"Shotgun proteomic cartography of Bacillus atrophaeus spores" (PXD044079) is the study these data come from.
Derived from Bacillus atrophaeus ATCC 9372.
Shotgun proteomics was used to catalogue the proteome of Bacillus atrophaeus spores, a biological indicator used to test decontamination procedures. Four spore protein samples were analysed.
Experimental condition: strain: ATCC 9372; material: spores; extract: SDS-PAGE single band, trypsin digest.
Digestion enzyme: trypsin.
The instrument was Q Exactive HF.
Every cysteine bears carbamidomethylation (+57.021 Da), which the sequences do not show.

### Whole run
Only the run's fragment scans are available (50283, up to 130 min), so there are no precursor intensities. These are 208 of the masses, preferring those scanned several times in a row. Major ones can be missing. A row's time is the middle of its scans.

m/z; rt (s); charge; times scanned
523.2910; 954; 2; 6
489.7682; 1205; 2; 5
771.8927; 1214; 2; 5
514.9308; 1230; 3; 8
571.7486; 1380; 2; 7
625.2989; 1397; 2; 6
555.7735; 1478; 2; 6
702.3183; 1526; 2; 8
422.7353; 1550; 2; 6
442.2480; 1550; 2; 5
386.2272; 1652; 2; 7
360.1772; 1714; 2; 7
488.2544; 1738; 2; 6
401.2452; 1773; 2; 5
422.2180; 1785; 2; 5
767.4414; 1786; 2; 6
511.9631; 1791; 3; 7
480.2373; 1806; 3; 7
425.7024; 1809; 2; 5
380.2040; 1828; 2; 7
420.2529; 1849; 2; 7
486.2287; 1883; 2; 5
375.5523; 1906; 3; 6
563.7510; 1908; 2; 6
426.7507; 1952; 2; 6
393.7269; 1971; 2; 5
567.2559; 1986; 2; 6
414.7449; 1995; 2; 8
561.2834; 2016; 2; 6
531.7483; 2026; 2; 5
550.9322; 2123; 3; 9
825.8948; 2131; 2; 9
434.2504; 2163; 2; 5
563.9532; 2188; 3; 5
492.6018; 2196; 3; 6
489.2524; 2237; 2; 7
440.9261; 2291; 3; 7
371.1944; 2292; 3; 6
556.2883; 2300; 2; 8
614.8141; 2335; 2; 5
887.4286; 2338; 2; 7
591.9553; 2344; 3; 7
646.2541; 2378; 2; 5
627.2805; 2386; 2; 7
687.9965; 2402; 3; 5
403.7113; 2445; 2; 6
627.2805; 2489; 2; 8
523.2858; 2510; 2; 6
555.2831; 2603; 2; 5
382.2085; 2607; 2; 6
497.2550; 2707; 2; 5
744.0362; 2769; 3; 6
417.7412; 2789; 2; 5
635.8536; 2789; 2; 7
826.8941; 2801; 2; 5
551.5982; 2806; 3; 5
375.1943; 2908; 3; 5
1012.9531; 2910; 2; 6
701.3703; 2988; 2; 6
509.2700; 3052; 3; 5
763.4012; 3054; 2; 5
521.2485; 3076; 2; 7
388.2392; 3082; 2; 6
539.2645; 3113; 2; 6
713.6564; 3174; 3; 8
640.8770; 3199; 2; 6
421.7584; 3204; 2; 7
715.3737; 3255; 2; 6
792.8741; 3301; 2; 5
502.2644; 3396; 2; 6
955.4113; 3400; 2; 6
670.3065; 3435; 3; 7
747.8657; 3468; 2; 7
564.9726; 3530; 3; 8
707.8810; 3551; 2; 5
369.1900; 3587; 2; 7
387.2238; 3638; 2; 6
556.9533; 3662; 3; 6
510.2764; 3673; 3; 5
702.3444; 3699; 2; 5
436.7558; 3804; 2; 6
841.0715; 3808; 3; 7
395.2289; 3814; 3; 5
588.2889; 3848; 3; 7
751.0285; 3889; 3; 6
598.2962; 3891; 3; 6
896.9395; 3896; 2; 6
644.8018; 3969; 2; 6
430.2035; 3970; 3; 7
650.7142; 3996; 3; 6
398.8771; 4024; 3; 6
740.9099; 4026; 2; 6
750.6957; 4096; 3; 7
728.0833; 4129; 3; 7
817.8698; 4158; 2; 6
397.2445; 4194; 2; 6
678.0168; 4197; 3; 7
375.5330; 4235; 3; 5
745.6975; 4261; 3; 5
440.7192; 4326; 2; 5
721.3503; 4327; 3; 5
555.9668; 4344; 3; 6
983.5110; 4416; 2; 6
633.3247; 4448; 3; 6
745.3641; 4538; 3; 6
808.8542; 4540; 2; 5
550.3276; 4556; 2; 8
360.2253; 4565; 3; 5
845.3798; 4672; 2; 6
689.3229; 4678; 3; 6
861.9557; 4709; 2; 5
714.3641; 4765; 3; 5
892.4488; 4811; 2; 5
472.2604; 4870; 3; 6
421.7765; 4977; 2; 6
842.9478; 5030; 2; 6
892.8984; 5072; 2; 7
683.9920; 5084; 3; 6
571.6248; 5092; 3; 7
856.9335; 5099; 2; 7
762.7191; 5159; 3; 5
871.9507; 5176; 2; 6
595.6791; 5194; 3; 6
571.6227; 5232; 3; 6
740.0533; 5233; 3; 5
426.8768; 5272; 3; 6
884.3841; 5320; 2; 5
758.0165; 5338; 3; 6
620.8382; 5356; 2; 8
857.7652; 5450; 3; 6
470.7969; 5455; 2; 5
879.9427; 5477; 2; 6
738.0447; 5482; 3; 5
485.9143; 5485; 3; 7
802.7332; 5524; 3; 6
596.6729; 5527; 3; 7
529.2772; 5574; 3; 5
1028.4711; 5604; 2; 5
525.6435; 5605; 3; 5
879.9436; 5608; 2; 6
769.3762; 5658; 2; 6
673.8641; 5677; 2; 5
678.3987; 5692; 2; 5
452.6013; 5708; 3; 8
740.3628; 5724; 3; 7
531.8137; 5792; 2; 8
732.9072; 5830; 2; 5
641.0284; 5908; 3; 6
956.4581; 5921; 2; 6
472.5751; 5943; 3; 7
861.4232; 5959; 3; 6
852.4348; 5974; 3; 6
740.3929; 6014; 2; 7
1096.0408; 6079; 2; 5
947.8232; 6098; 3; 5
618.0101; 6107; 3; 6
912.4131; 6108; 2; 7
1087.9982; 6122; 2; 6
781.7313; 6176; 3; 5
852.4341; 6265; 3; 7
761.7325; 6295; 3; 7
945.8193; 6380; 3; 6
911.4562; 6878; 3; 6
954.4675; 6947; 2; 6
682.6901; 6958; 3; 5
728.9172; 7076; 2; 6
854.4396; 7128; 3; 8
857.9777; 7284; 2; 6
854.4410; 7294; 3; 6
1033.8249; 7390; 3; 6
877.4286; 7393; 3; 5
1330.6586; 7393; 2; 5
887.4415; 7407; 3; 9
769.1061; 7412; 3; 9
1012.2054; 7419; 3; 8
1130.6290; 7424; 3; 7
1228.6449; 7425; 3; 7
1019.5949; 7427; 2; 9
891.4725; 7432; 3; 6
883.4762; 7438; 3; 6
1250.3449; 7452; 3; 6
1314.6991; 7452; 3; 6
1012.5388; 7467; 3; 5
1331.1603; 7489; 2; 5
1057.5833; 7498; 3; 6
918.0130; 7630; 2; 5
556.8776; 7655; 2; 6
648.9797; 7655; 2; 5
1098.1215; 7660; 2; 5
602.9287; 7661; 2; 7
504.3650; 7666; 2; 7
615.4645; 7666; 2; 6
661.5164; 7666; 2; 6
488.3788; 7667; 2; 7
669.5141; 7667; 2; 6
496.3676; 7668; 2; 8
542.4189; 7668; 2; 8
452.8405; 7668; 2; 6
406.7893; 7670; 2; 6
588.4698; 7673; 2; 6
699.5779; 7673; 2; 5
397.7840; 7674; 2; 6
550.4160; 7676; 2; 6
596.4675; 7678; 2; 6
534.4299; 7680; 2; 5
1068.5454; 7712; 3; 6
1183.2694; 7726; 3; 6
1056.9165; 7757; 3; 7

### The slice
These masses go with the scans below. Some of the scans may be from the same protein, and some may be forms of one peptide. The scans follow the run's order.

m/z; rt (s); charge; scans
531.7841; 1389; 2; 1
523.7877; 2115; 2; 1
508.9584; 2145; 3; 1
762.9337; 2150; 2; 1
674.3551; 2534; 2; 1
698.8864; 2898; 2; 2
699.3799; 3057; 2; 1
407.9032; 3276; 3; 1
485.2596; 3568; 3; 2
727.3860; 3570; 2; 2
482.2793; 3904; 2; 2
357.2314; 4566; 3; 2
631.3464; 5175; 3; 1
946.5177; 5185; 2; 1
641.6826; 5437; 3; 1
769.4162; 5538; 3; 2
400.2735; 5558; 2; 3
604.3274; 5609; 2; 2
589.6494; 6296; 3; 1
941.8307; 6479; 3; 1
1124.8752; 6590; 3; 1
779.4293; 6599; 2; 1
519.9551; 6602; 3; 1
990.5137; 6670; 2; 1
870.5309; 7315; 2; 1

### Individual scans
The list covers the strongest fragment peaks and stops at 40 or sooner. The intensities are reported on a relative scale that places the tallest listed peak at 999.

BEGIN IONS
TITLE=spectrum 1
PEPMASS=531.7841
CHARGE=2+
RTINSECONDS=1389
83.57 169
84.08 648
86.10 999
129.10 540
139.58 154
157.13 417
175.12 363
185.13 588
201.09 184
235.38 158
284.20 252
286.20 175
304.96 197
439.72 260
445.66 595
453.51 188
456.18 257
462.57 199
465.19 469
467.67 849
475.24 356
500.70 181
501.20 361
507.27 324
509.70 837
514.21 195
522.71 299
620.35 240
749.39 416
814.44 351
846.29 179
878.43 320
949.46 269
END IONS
Ions assigned: 84.08 [imm K-NH3]; 86.10 [imm L/I]; 157.13 [a2]; 175.12 [y1]; 185.13 [b2]; 439.72 [y7^2]; 475.24 [y8^2]; 507.27 [y4]; 620.35 [y5]; 749.39 [y6]; 878.43 [y7]; 949.46 [y8]
First choice: IAEEIGM[Oxidation]KR (99%)

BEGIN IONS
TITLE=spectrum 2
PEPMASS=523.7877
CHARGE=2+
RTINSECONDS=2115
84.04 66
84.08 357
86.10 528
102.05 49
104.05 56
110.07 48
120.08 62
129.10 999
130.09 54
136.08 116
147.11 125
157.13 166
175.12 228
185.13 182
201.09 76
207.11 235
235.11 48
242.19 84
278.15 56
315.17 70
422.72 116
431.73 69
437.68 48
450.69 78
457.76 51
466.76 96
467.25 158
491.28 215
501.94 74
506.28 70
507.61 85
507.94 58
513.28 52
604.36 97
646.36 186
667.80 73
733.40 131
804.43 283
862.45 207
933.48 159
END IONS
Relative to scan 1, this peptide measures about 15.99 Da lighter. The peaks in common include scan 1's b2 and y1. Moved by the same mass, divided by the ion's charge: that scan's y4 to 491.28, y5 to 604.36, y6 to 733.40, y7 to 862.45, y7^2 to 431.73.
Ions assigned: 84.04 [imm E-H2O]; 84.08 [imm K-NH3]; 86.10 [imm L/I]; 102.05 [imm E]; 104.05 [imm M]; 157.13 [a2]; 175.12 [y1]; 185.13 [b2]; 422.72 [y7-H2O^2]; 431.73 [y7^2]; 467.25 [y8^2]; 491.28 [y4]; 604.36 [y5]; 733.40 [y6]; 862.45 [y7]; 933.48 [y8]
First choice: IAEEIGMKR (99%)

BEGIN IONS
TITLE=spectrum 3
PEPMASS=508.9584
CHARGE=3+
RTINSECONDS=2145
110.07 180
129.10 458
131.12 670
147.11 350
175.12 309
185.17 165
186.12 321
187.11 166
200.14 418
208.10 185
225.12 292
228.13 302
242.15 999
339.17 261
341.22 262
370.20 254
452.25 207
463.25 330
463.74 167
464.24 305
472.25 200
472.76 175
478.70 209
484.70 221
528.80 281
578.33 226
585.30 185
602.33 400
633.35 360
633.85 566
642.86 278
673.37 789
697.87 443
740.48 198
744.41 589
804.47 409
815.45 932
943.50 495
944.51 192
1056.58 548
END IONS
Ions assigned: 129.10 [y1-H2O]; 147.11 [y1]; 200.14 [QV-CO internal]; 225.12 [b2-NH3]; 228.13 [QV internal]; 242.15 [b2]; 341.22 [QVI internal]; 370.20 [b3]; 452.25 [b4-NH3]; 463.74 [y9-NH3^2]; 472.25 [y9^2]; 528.80 [y10^2]; 578.33 [y11^2]; 585.30 [y5-NH3]; 602.33 [y5]; 633.85 [y12-NH3^2]; 673.37 [y6]; 697.87 [y13-NH3^2]; 744.41 [y7]; 815.45 [y8]; 943.50 [y9]; 1056.58 [y10]
First choice: IQQVIQAAAQNGRK (99%)

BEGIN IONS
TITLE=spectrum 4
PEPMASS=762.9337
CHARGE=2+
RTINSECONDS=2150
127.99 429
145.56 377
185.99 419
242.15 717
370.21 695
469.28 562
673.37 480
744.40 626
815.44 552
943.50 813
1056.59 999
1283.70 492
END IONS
Same neutral mass as scan 3, in a different charge state and at about the same time. The peaks in common include scan 3's b2, b3, y6, y7, y8, y9 and y10.
Ions assigned: 242.15 [b2]; 370.21 [b3]; 469.28 [b4]; 673.37 [y6]; 744.40 [y7]; 815.44 [y8]; 943.50 [y9]; 1056.59 [y10]; 1283.70 [y12]
First choice: IQQVIQAAAQNGRK (99%)

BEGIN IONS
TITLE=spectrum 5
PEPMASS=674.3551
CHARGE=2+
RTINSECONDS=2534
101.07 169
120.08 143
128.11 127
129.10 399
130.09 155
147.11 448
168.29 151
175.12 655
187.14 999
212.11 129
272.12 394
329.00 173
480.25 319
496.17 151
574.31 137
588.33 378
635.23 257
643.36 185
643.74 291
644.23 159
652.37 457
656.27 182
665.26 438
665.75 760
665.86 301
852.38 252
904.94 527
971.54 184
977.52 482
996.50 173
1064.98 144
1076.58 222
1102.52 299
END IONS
Ions assigned: 101.07 [imm Q]; 120.08 [imm F]; 129.10 [y1-H2O]; 130.09 [y1-NH3]; 147.11 [y1]; 272.12 [b3]; 480.25 [y8-H2O^2]; 588.33 [y10^2]; 977.52 [y8]; 1076.58 [y9]; 1102.52 [b10]
First choice: GDVVEFRGQNVK (90%)

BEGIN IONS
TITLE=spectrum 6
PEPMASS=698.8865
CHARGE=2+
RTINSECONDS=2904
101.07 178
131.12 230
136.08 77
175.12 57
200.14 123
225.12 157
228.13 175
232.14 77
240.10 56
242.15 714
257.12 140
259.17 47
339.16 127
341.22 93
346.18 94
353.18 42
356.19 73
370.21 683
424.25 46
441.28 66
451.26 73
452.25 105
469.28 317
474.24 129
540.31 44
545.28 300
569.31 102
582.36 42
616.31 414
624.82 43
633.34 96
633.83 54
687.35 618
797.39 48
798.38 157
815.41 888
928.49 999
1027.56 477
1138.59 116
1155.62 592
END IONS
Against scan 4, the neutral mass is about 128.09 Da lighter. Shared peaks include scan 4's b2, b3 and b4. Shifted by that mass: scan 4's y6 to 545.28 (y5 here), y7 to 616.31 (y6 here), y8 to 687.35 (y7 here), y9 to 815.41 (y8 here), y10 to 928.49 (y9 here).
Ions assigned: 101.07 [imm Q]; 175.12 [y1]; 200.14 [QV-CO internal]; 225.12 [b2-NH3]; 228.13 [QV internal]; 232.14 [y2]; 242.15 [b2]; 257.12 [QQ internal]; 341.22 [QVI internal]; 346.18 [y3]; 353.18 [b3-NH3]; 356.19 [QQV internal]; 370.21 [b3]; 441.28 [a4]; 451.26 [b4-H2O]; 452.25 [b4-NH3]; 469.28 [b4]; 474.24 [y4]; 545.28 [y5]; 582.36 [b5]; 616.31 [y6]; 633.83 [y12-NH3^2]; 687.35 [y7]; 798.38 [y8-NH3]; 815.41 [y8]; 928.49 [y9]; 1027.56 [y10]; 1138.59 [y11-NH3]; 1155.62 [y11]
First choice: IQQVIQAAAQNGR (99%)

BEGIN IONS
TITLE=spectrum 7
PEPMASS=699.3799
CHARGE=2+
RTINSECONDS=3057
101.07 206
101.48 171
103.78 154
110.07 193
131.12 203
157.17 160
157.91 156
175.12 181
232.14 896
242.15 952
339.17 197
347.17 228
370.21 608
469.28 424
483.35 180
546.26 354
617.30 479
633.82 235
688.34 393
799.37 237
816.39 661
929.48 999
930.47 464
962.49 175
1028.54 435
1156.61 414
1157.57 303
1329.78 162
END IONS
Compared with scan 6, this peptide measures about 0.99 Da heavier. The peaks in common include scan 6's b2, b3, b4, y1 and y2. Moved by the same mass: scan 6's y3 to 347.17, y5 to 546.26, y6 to 617.30, y7 to 688.34, y8 to 816.39.
Ions assigned: 101.07 [imm Q]; 175.12 [y1]; 232.14 [y2]; 242.15 [b2]; 347.17 [y3]; 370.21 [b3]; 469.28 [b4]; 546.26 [y5]; 617.30 [y6]; 688.34 [y7]; 799.37 [y8-NH3]; 816.39 [y8]; 929.48 [y9]; 1028.54 [y10]; 1156.61 [y11]
First choice: IQQVIQAAAQN[Deamidated]GR (99%)

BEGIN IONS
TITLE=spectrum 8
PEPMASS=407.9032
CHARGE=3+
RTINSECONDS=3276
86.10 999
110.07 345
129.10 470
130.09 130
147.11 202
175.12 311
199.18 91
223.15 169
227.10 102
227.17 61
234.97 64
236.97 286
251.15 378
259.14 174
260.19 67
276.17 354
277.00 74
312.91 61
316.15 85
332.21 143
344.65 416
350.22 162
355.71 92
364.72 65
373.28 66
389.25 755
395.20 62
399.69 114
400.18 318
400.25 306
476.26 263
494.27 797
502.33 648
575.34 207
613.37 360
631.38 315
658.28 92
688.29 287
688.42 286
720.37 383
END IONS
Ions assigned: 86.10 [imm L/I]; 110.07 [imm H]; 175.12 [y1]; 199.18 [II-CO internal]; 223.15 [a2]; 227.10 [PE internal]; 227.17 [II internal]; 251.15 [b2]; 259.14 [y2-NH3]; 276.17 [y2]; 332.21 [b3-H2O]; 350.22 [b3]; 355.71 [y6-H2O^2]; 364.72 [y6^2]; 389.25 [y3]; 476.26 [b5-H2O]; 494.27 [b5]; 502.33 [y4]; 613.37 [y5-H2O]; 631.38 [y5]; 720.37 [b7]
First choice: HLVSGPEIITR (99%)

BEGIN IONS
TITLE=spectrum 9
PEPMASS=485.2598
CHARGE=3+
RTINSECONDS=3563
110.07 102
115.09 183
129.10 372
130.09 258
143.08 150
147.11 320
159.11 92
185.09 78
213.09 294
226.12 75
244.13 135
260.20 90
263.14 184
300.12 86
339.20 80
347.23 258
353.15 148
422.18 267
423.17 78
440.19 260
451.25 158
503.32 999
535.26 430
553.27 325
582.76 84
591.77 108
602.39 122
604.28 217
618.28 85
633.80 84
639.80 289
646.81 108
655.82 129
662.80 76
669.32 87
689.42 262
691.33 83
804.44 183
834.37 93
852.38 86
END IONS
Ions assigned: 110.07 [imm H]; 129.10 [y1-H2O]; 130.09 [y1-NH3]; 147.11 [y1]; 185.09 [PD-CO internal]; 213.09 [PD internal]; 226.12 [SVG-H2O internal]; 244.13 [SVG internal]; 260.20 [y2]; 300.12 [PDS internal]; 347.23 [y3]; 422.18 [b4-H2O]; 440.19 [b4]; 451.25 [y9^2]; 503.32 [y5]; 535.26 [b5-H2O]; 553.27 [b5]; 602.39 [y6]; 689.42 [y7]; 804.44 [y8]; 834.37 [b8-H2O]; 852.38 [b8]
First choice: TNHSIPDSVGVSLK (99%)

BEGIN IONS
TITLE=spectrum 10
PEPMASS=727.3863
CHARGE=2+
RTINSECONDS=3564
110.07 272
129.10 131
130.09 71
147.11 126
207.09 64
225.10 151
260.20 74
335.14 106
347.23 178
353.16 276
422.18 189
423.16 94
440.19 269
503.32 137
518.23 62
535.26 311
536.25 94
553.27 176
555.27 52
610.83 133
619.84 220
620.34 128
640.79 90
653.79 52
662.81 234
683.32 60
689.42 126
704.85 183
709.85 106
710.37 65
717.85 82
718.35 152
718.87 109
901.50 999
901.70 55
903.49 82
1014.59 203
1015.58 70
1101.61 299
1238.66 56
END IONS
The same neutral mass as scan 9, in a different charge state and at about the same time. The peaks in common include that scan's b4, b5, y1, y2, y3, y5 and y7.
Ions assigned: 110.07 [imm H]; 129.10 [y1-H2O]; 130.09 [y1-NH3]; 147.11 [y1]; 207.09 [HS-H2O internal]; 225.10 [HS internal]; 260.20 [y2]; 335.14 [b3-H2O]; 347.23 [y3]; 353.16 [b3]; 422.18 [b4-H2O]; 423.16 [b4-NH3]; 440.19 [b4]; 503.32 [y5]; 535.26 [b5-H2O]; 553.27 [b5]; 555.27 [PDSVGV internal]; 610.83 [y12-H2O^2]; 619.84 [y12^2]; 689.42 [y7]; 718.87 [precursor-NH3^2]; 901.50 [y9]; 1101.61 [y11]; 1238.66 [y12]
First choice: TNHSIPDSVGVSLK (99%)

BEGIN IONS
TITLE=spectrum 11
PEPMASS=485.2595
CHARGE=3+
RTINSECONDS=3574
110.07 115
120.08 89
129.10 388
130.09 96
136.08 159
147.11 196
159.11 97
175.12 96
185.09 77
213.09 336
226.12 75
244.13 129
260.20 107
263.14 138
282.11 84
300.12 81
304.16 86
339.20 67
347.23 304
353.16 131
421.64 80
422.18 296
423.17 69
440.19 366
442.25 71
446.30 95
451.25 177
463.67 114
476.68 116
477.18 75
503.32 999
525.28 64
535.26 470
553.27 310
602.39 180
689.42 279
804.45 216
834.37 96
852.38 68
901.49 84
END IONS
Same precursor as scan 9 and at about the same time. Recurring here: that scan's y1, y2, y3, y5, y6, y7, y8 and y9^2.
Ions assigned: 110.07 [imm H]; 129.10 [y1-H2O]; 130.09 [y1-NH3]; 147.11 [y1]; 185.09 [PD-CO internal]; 213.09 [PD internal]; 226.12 [SVG-H2O internal]; 244.13 [SVG internal]; 260.20 [y2]; 282.11 [PDS-H2O internal]; 300.12 [PDS internal]; 347.23 [y3]; 353.16 [b3]; 422.18 [b4-H2O]; 440.19 [b4]; 442.25 [y9-H2O^2]; 446.30 [y4]; 451.25 [y9^2]; 503.32 [y5]; 525.28 [a5]; 535.26 [b5-H2O]; 553.27 [b5]; 602.39 [y6]; 689.42 [y7]; 804.45 [y8]; 834.37 [b8-H2O]; 852.38 [b8]; 901.49 [y9]
First choice: TNHSIPDSVGVSLK (99%)

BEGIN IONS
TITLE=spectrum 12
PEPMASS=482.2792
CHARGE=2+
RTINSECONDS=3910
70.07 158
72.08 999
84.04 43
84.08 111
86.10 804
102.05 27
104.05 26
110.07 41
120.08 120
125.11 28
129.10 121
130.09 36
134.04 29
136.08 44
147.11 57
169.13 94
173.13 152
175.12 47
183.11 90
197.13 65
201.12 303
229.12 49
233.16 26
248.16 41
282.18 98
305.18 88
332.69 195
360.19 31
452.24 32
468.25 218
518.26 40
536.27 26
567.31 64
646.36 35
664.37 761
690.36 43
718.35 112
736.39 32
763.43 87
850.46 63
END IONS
Ions assigned: 70.07 [imm P]; 72.08 [imm V]; 84.08 [imm K-NH3]; 86.10 [imm L/I]; 129.10 [y1-H2O]; 130.09 [y1-NH3]; 136.08 [imm Y]; 147.11 [y1]; 169.13 [VP-CO internal]; 173.13 [a2]; 183.11 [b2-H2O]; 197.13 [VP internal]; 201.12 [b2]; 248.16 [y2]; 282.18 [b3-H2O]; 305.18 [y3]; 332.69 [y6^2]; 360.19 [PVY internal]; 468.25 [y4]; 518.26 [PVYGT internal]; 567.31 [y5]; 664.37 [y6]; 763.43 [y7]; 850.46 [y8]
First choice: LSVPVYGTK (99%)

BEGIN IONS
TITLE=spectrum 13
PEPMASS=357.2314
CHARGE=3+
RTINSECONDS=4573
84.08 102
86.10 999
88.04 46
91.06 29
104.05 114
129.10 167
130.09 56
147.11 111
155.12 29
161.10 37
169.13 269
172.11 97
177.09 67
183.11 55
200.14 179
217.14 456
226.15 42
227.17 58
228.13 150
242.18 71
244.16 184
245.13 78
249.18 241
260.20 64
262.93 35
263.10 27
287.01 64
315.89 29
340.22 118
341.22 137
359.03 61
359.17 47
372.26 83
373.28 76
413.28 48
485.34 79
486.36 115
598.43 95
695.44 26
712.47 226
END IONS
Ions assigned: 84.08 [imm K-NH3]; 86.10 [imm L/I]; 104.05 [imm M]; 129.10 [y1-H2O]; 130.09 [y1-NH3]; 147.11 [y1]; 200.14 [IN-CO internal]; 217.14 [a2]; 226.15 [y2-H2O]; 227.17 [LL internal]; 228.13 [IN internal]; 242.18 [LK internal]; 244.16 [y2]; 245.13 [b2]; 341.22 [INL internal]; 359.17 [MIN internal]; 372.26 [y3]; 413.28 [y7^2]; 485.34 [y4]; 598.43 [y5]; 695.44 [y6-NH3]; 712.47 [y6]
First choice: LMINLLKPK (99%)

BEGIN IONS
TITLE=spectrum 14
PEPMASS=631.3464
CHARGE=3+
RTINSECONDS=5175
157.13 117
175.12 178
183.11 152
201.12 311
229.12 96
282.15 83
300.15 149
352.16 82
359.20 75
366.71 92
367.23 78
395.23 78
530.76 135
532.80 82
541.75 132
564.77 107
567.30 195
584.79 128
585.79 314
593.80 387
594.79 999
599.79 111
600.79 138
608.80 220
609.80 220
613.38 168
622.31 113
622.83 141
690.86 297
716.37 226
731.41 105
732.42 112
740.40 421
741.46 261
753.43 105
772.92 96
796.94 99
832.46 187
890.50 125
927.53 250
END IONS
Ions assigned: 175.12 [y1]; 201.12 [a2]; 229.12 [b2]; 282.15 [b3-H2O]; 300.15 [b3]; 395.23 [b4-H2O]; 532.80 [y10^2]; 690.86 [y14^2]; 740.40 [y15^2]; 741.46 [y7]; 796.94 [y16^2]; 832.46 [y17^2]; 927.53 [y9]
First choice: EVAIVTAGSHGEPLAALTR (90%)

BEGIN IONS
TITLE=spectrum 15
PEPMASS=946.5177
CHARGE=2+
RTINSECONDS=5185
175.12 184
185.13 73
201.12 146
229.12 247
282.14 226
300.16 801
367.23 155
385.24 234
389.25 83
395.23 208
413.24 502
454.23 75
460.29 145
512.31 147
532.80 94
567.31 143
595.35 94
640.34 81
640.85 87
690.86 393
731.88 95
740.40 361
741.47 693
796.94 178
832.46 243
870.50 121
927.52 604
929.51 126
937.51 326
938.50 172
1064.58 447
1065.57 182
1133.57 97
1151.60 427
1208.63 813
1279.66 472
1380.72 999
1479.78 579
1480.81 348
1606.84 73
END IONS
Same neutral mass as scan 14, in a different charge state and at about the same time. Shared peaks include scan 14's y1, y7, y9, y10^2, y14^2, y15^2, y16^2 and y17^2.
Ions assigned: 175.12 [y1]; 185.13 [AI internal]; 201.12 [a2]; 229.12 [b2]; 282.14 [b3-H2O]; 300.16 [b3]; 385.24 [a4]; 389.25 [y3]; 395.23 [b4-H2O]; 413.24 [b4]; 460.29 [y4]; 512.31 [b5]; 532.80 [y10^2]; 595.35 [b6-H2O]; 640.34 [y13^2]; 640.85 [y13^2 13C]; 690.86 [y14^2]; 731.88 [y15-NH3^2]; 740.40 [y15^2]; 741.47 [y7]; 796.94 [y16^2]; 832.46 [y17^2]; 870.50 [y8]; 927.52 [y9]; 937.51 [precursor-H2O^2]; 1064.58 [y10]; 1133.57 [b12-H2O]; 1208.63 [y12]; 1279.66 [y13]; 1380.72 [y14]; 1479.78 [y15]
First choice: EVAIVTAGSHGEPLAALTR (99%)

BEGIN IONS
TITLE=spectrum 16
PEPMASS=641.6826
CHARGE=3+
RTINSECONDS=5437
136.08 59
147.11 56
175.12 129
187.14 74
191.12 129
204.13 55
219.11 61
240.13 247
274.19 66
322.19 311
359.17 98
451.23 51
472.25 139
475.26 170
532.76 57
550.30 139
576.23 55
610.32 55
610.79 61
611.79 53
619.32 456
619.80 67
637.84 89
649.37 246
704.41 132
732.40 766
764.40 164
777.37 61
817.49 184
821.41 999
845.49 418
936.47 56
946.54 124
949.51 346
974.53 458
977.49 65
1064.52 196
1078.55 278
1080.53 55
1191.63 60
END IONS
Ions assigned: 175.12 [y1]; 322.19 [y2]; 359.17 [b3]; 451.23 [y3]; 472.25 [b4]; 475.26 [y8^2]; 550.30 [y4]; 619.32 [b5]; 637.84 [b11^2]; 649.37 [y5]; 704.41 [a6]; 732.40 [b6]; 764.40 [y6]; 817.49 [a7]; 821.41 [y7]; 845.49 [b7]; 946.54 [a8]; 949.51 [y8]; 974.53 [b8]; 1078.55 [y9]; 1191.63 [y10]
First choice: RSDIFLIEKGDVVEFR (99%)

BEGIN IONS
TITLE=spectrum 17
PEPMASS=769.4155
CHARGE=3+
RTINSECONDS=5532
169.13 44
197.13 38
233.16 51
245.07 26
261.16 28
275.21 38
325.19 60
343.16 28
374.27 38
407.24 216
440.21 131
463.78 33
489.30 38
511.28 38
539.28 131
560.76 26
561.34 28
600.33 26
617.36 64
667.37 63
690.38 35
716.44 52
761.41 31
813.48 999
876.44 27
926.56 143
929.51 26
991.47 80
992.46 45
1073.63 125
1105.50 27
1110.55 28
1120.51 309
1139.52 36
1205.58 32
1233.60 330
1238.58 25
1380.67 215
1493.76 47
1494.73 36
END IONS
Ions assigned: 169.13 [PV-CO internal]; 197.13 [PV internal]; 233.16 [LF-CO internal]; 245.07 [DE internal]; 261.16 [LF internal]; 275.21 [y2]; 325.19 [PVQ internal]; 343.16 [VQD internal]; 374.27 [y3]; 407.24 [y7^2]; 440.21 [PVQD internal]; 463.78 [y8^2]; 489.30 [y4]; 539.28 [PVQDV internal]; 560.76 [b10^2]; 561.34 [b5]; 600.33 [y5-NH3]; 617.36 [y5]; 667.37 [PVQDVK internal]; 690.38 [b6]; 716.44 [y6]; 761.41 [b7]; 813.48 [y7]; 876.44 [b8]; 926.56 [y8]; 991.47 [b9]; 1073.63 [y9]; 1120.51 [b10]; 1233.60 [b11]; 1380.67 [b12]; 1493.76 [b13]
First choice: KLGYVEADDELFIPVQDVKK (99%)

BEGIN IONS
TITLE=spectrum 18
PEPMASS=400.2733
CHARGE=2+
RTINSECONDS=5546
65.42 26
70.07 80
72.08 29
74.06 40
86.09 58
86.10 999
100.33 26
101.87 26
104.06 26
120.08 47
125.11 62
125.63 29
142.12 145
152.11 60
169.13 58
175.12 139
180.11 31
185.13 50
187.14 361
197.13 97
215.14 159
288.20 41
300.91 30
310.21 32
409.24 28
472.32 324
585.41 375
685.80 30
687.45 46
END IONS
Ions assigned: 74.06 [imm T]; 86.10 [imm L/I]; 175.12 [y1]; 185.13 [LA internal]; 187.14 [a2]; 197.13 [b2-H2O]; 215.14 [b2]; 288.20 [y2]; 310.21 [b3-H2O]; 472.32 [y4]; 585.41 [y5]
First choice: LTLALLR (99%)

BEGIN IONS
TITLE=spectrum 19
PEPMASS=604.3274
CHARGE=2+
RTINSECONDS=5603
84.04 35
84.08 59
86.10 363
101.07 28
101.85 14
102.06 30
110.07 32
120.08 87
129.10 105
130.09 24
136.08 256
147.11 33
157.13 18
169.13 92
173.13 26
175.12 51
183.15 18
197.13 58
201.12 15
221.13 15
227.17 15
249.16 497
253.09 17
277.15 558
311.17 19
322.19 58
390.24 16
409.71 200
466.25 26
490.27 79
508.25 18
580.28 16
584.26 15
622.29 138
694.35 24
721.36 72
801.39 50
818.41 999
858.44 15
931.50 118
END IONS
Ions assigned: 84.04 [imm E-H2O]; 86.10 [imm L/I]; 102.06 [imm E]; 120.08 [imm F]; 136.08 [imm Y]; 169.13 [PV-CO internal]; 175.12 [y1]; 197.13 [PV internal]; 227.17 [LI internal]; 249.16 [a2]; 277.15 [b2]; 311.17 [PVN internal]; 322.19 [y2]; 390.24 [b3]; 409.71 [y7^2]; 466.25 [y8^2]; 508.25 [y4]; 622.29 [y5]; 721.36 [y6]; 801.39 [y7-NH3]; 818.41 [y7]; 931.50 [y8]
First choice: YLIPVNGEFR (99%)

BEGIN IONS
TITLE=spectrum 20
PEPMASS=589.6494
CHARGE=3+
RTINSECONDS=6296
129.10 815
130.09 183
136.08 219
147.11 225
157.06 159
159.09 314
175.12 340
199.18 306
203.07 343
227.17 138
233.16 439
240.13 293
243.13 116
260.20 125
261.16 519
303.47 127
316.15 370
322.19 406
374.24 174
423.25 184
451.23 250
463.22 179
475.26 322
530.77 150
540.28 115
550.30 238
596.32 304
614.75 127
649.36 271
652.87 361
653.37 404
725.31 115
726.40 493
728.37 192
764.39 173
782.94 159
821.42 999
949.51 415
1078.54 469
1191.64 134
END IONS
Against scan 16, the neutral mass is about 156.10 Da lighter. Recurring here: scan 16's y4, y5, y6, y7, y8, y8^2, y9 and y10. Moved by the same mass: scan 16's b3 to 203.07 (b2 here), b4 to 316.15 (b3 here), b5 to 463.22 (b4 here).
Ions assigned: 175.12 [y1]; 199.18 [LI-CO internal]; 203.07 [b2]; 227.17 [LI internal]; 233.16 [IF-CO internal]; 243.13 [IE internal]; 261.16 [IF internal]; 316.15 [b3]; 322.19 [y2]; 374.24 [IFL internal]; 451.23 [y3]; 463.22 [b4]; 475.26 [y8^2]; 530.77 [y9-H2O^2]; 550.30 [y4]; 596.32 [y10^2]; 649.36 [y5]; 652.87 [y11^2]; 653.37 [y11^2 13C]; 726.40 [y12^2]; 764.39 [y6]; 782.94 [y13^2]; 821.42 [y7]; 949.51 [y8]; 1078.54 [y9]; 1191.64 [y10]
First choice: SDIFLIEKGDVVEFR (99%)

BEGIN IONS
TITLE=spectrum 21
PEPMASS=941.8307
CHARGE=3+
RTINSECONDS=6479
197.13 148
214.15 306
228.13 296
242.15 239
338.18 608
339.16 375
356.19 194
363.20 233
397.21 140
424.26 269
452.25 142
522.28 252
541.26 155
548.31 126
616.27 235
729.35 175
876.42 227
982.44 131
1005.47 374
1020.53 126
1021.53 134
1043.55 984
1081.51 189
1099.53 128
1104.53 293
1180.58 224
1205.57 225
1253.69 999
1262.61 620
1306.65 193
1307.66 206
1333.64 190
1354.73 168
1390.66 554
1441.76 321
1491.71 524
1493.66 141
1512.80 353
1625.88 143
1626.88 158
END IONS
Ions assigned: 214.15 [a2]; 228.13 [LN internal]; 242.15 [b2]; 338.18 [b3-H2O]; 339.16 [b3-NH3]; 356.19 [b3]; 397.21 [y3]; 452.25 [b4-NH3]; 522.28 [y9^2]; 982.44 [b9-H2O]; 1043.55 [y9]; 1081.51 [b10-H2O]; 1099.53 [b10]; 1180.58 [b11-H2O]; 1253.69 [y11]; 1354.73 [y12]; 1441.76 [y13]; 1512.80 [y14]; 1625.88 [y15]; 1626.88 [y15 13C]
First choice: QLNIEEGDTVVIASTPIPGHELIYSK (90%)

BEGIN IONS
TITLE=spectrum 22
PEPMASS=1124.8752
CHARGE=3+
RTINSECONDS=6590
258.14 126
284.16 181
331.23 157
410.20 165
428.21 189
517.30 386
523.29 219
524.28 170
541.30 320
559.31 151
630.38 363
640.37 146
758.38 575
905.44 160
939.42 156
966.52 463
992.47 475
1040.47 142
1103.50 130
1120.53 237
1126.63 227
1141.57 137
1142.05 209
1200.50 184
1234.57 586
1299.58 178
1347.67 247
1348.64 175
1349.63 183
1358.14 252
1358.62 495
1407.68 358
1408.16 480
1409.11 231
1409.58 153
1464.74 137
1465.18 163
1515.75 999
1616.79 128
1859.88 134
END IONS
Ions assigned: 258.14 [SLG internal]; 284.16 [b3-H2O]; 331.23 [y3]; 428.21 [b5-H2O]; 517.30 [y5]; 524.28 [PALNQ internal]; 541.30 [b6-H2O]; 559.31 [b6]; 630.38 [y6]; 640.37 [b7-H2O]; 758.38 [y14^2]; 905.44 [y8]; 992.47 [y9]; 1103.50 [y10-NH3]; 1120.53 [y10]; 1141.57 [y20^2]; 1234.57 [y11]; 1347.67 [y12]; 1349.63 [b13-NH3]; 1358.14 [y24^2]; 1515.75 [y14]; 1616.79 [y15]; 1859.88 [y17]
First choice: TSLGSIVCTGDFKFDQTPALNQSCDIGEIAK (90%)

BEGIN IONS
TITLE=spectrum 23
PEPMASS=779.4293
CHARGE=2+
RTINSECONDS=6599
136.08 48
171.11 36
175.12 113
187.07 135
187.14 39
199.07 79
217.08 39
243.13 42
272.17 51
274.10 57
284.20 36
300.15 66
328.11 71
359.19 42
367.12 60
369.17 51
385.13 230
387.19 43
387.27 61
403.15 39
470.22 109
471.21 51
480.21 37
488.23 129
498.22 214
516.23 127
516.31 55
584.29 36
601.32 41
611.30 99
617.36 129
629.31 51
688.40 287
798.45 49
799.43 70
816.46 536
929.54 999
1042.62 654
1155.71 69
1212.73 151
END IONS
Ions assigned: 171.11 [GL internal]; 175.12 [y1]; 187.07 [EG internal]; 199.07 [b2-H2O]; 217.08 [b2]; 243.13 [EL internal]; 274.10 [SEG internal]; 284.20 [GLI internal]; 300.15 [EGL internal]; 328.11 [b3-H2O]; 385.13 [b4-H2O]; 387.19 [SEGL internal]; 387.27 [y3]; 403.15 [b4]; 488.23 [a5]; 498.22 [b5-H2O]; 516.23 [b5]; 516.31 [y4]; 601.32 [a6]; 611.30 [b6-H2O]; 617.36 [y5]; 629.31 [b6]; 688.40 [y6]; 798.45 [y7-H2O]; 799.43 [y7-NH3]; 816.46 [y7]; 929.54 [y8]; 1042.62 [y9]; 1155.71 [y10]; 1212.73 [y11]
First choice: ESEGLIIQATELVR (99%)

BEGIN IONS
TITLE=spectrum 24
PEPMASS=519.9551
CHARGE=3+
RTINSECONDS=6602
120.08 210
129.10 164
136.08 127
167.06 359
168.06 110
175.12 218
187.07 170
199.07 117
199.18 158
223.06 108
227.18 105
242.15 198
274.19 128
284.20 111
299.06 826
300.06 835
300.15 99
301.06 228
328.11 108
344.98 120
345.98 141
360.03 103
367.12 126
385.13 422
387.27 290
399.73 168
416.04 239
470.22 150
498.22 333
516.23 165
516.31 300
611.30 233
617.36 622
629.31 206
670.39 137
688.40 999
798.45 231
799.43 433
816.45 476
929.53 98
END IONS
Same neutral mass as scan 23, at another charge and at about the same time. Shared peaks include that scan's b6, y1, y3, y4, y5, y6, y7 and y8.
Ions assigned: 175.12 [y1]; 187.07 [EG internal]; 199.07 [b2-H2O]; 199.18 [LI-CO internal]; 227.18 [LI internal]; 242.15 [IQ internal]; 274.19 [y2]; 284.20 [GLI internal]; 300.15 [EGL internal]; 328.11 [b3-H2O]; 385.13 [b4-H2O]; 387.27 [y3]; 399.73 [y7-H2O^2]; 498.22 [b5-H2O]; 516.23 [b5]; 516.31 [y4]; 611.30 [b6-H2O]; 617.36 [y5]; 629.31 [b6]; 670.39 [y6-H2O]; 688.40 [y6]; 798.45 [y7-H2O]; 799.43 [y7-NH3]; 816.45 [y7]; 929.53 [y8]
First choice: ESEGLIIQATELVR (99%)

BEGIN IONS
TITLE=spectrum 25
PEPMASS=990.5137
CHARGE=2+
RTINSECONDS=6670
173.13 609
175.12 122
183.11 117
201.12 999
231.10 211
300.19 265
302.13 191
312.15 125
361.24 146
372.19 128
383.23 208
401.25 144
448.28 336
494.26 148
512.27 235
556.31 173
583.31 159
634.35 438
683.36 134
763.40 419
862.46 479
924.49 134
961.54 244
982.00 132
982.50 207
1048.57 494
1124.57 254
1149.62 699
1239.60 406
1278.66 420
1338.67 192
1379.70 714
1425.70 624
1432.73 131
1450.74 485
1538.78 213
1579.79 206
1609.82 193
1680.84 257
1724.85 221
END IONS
Ions assigned: 173.13 [a2]; 183.11 [b2-H2O]; 201.12 [b2]; 231.10 [TE internal]; 300.19 [b3]; 302.13 [TEA internal]; 361.24 [y3]; 383.23 [b4-H2O]; 448.28 [y4]; 512.27 [b5-H2O]; 583.31 [b6-H2O]; 634.35 [y5]; 763.40 [y6]; 862.46 [y7]; 961.54 [y8]; 982.00 [precursor-NH3^2]; 982.50 [precursor-NH3^2 13C]; 1048.57 [y9]; 1149.62 [y10]; 1278.66 [y11]; 1379.70 [y12]; 1432.73 [y13-H2O]; 1450.74 [y13]; 1579.79 [y14]; 1680.84 [y15]
First choice: SIVTEATETSVVEWSTLK (99%)

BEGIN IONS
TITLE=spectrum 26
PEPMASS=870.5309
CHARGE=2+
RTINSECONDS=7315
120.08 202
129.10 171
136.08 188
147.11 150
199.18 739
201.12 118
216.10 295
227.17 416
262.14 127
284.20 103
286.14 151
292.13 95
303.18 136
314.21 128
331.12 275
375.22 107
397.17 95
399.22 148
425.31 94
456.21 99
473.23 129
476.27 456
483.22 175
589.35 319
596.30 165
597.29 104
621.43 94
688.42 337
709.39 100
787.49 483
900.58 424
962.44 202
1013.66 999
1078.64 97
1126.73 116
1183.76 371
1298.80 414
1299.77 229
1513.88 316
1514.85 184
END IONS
Ions assigned: 129.10 [y1-H2O]; 147.11 [y1]; 199.18 [a2]; 201.12 [LS internal]; 216.10 [SQ internal]; 227.17 [b2]; 262.14 [y2]; 284.20 [GIL internal]; 286.14 [DGI internal]; 314.21 [b3]; 331.12 [SQD internal]; 375.22 [y3]; 399.22 [DGIL internal]; 425.31 [LIVV internal]; 476.27 [y4]; 589.35 [y5]; 596.30 [b6-H2O]; 597.29 [b6-NH3]; 688.42 [y6]; 709.39 [b7-H2O]; 787.49 [y7]; 900.58 [y8]; 1013.66 [y9]; 1126.73 [y10]; 1183.76 [y11]; 1298.80 [y12]; 1513.88 [y14]
First choice: LLSQDGILIVVITLDK (99%)

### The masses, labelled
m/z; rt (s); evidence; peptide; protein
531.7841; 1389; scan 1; IAEEIGM[Oxidation]KR; rnj
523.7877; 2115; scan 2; IAEEIGMKR; rnj
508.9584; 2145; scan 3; IQQVIQAAAQNGRK; rnj
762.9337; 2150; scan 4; IQQVIQAAAQNGRK; rnj
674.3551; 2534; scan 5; GDVVEFRGQNVK; rnj
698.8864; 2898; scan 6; IQQVIQAAAQNGR; rnj
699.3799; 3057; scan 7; IQQVIQAAAQN[Deamidated]GR; rnj
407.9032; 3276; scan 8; HLVSGPEIITR; rnj
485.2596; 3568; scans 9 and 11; TNHSIPDSVGVSLK; rnj
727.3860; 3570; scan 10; TNHSIPDSVGVSLK; rnj
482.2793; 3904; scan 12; LSVPVYGTK; rnj
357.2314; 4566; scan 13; LMINLLKPK; rnj
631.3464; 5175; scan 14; EVAIVTAGSHGEPLAALTR; rnj
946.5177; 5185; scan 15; EVAIVTAGSHGEPLAALTR; rnj
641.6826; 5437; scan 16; RSDIFLIEKGDVVEFR; rnj
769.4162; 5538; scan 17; KLGYVEADDELFIPVQDVKK; rnj
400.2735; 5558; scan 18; LTLALLR; rnj
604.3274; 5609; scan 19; YLIPVNGEFR; rnj
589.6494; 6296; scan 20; SDIFLIEKGDVVEFR; rnj
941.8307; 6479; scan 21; QLNIEEGDTVVIASTPIPGHELIYSK; rnj
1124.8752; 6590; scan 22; TSLGSIVCTGDFKFDQTPALNQSCDIGEIAK; rnj
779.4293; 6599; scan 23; ESEGLIIQATELVR; rnj
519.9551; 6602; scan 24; ESEGLIIQATELVR; rnj
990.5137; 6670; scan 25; SIVTEATETSVVEWSTLK; rnj
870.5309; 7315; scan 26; LLSQDGILIVVITLDK; rnj

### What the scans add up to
- Scans 1, 2, 3, 4, 5, 6, 7, 8, 9, 10, 11, 12, 13, 14, 15, 16, 17, 18, 19, 20, 21, 22, 23, 24, 25 and 26: 19 peptides of Ribonuclease J (rnj, A0ABN3ZBL5). These scans cover residues 90-105, 140-184, 239-252, 269-288, 293-311, 319-344, 376-394, 402-430, 460-475, 479-489 and 496-527 of its 555 residues.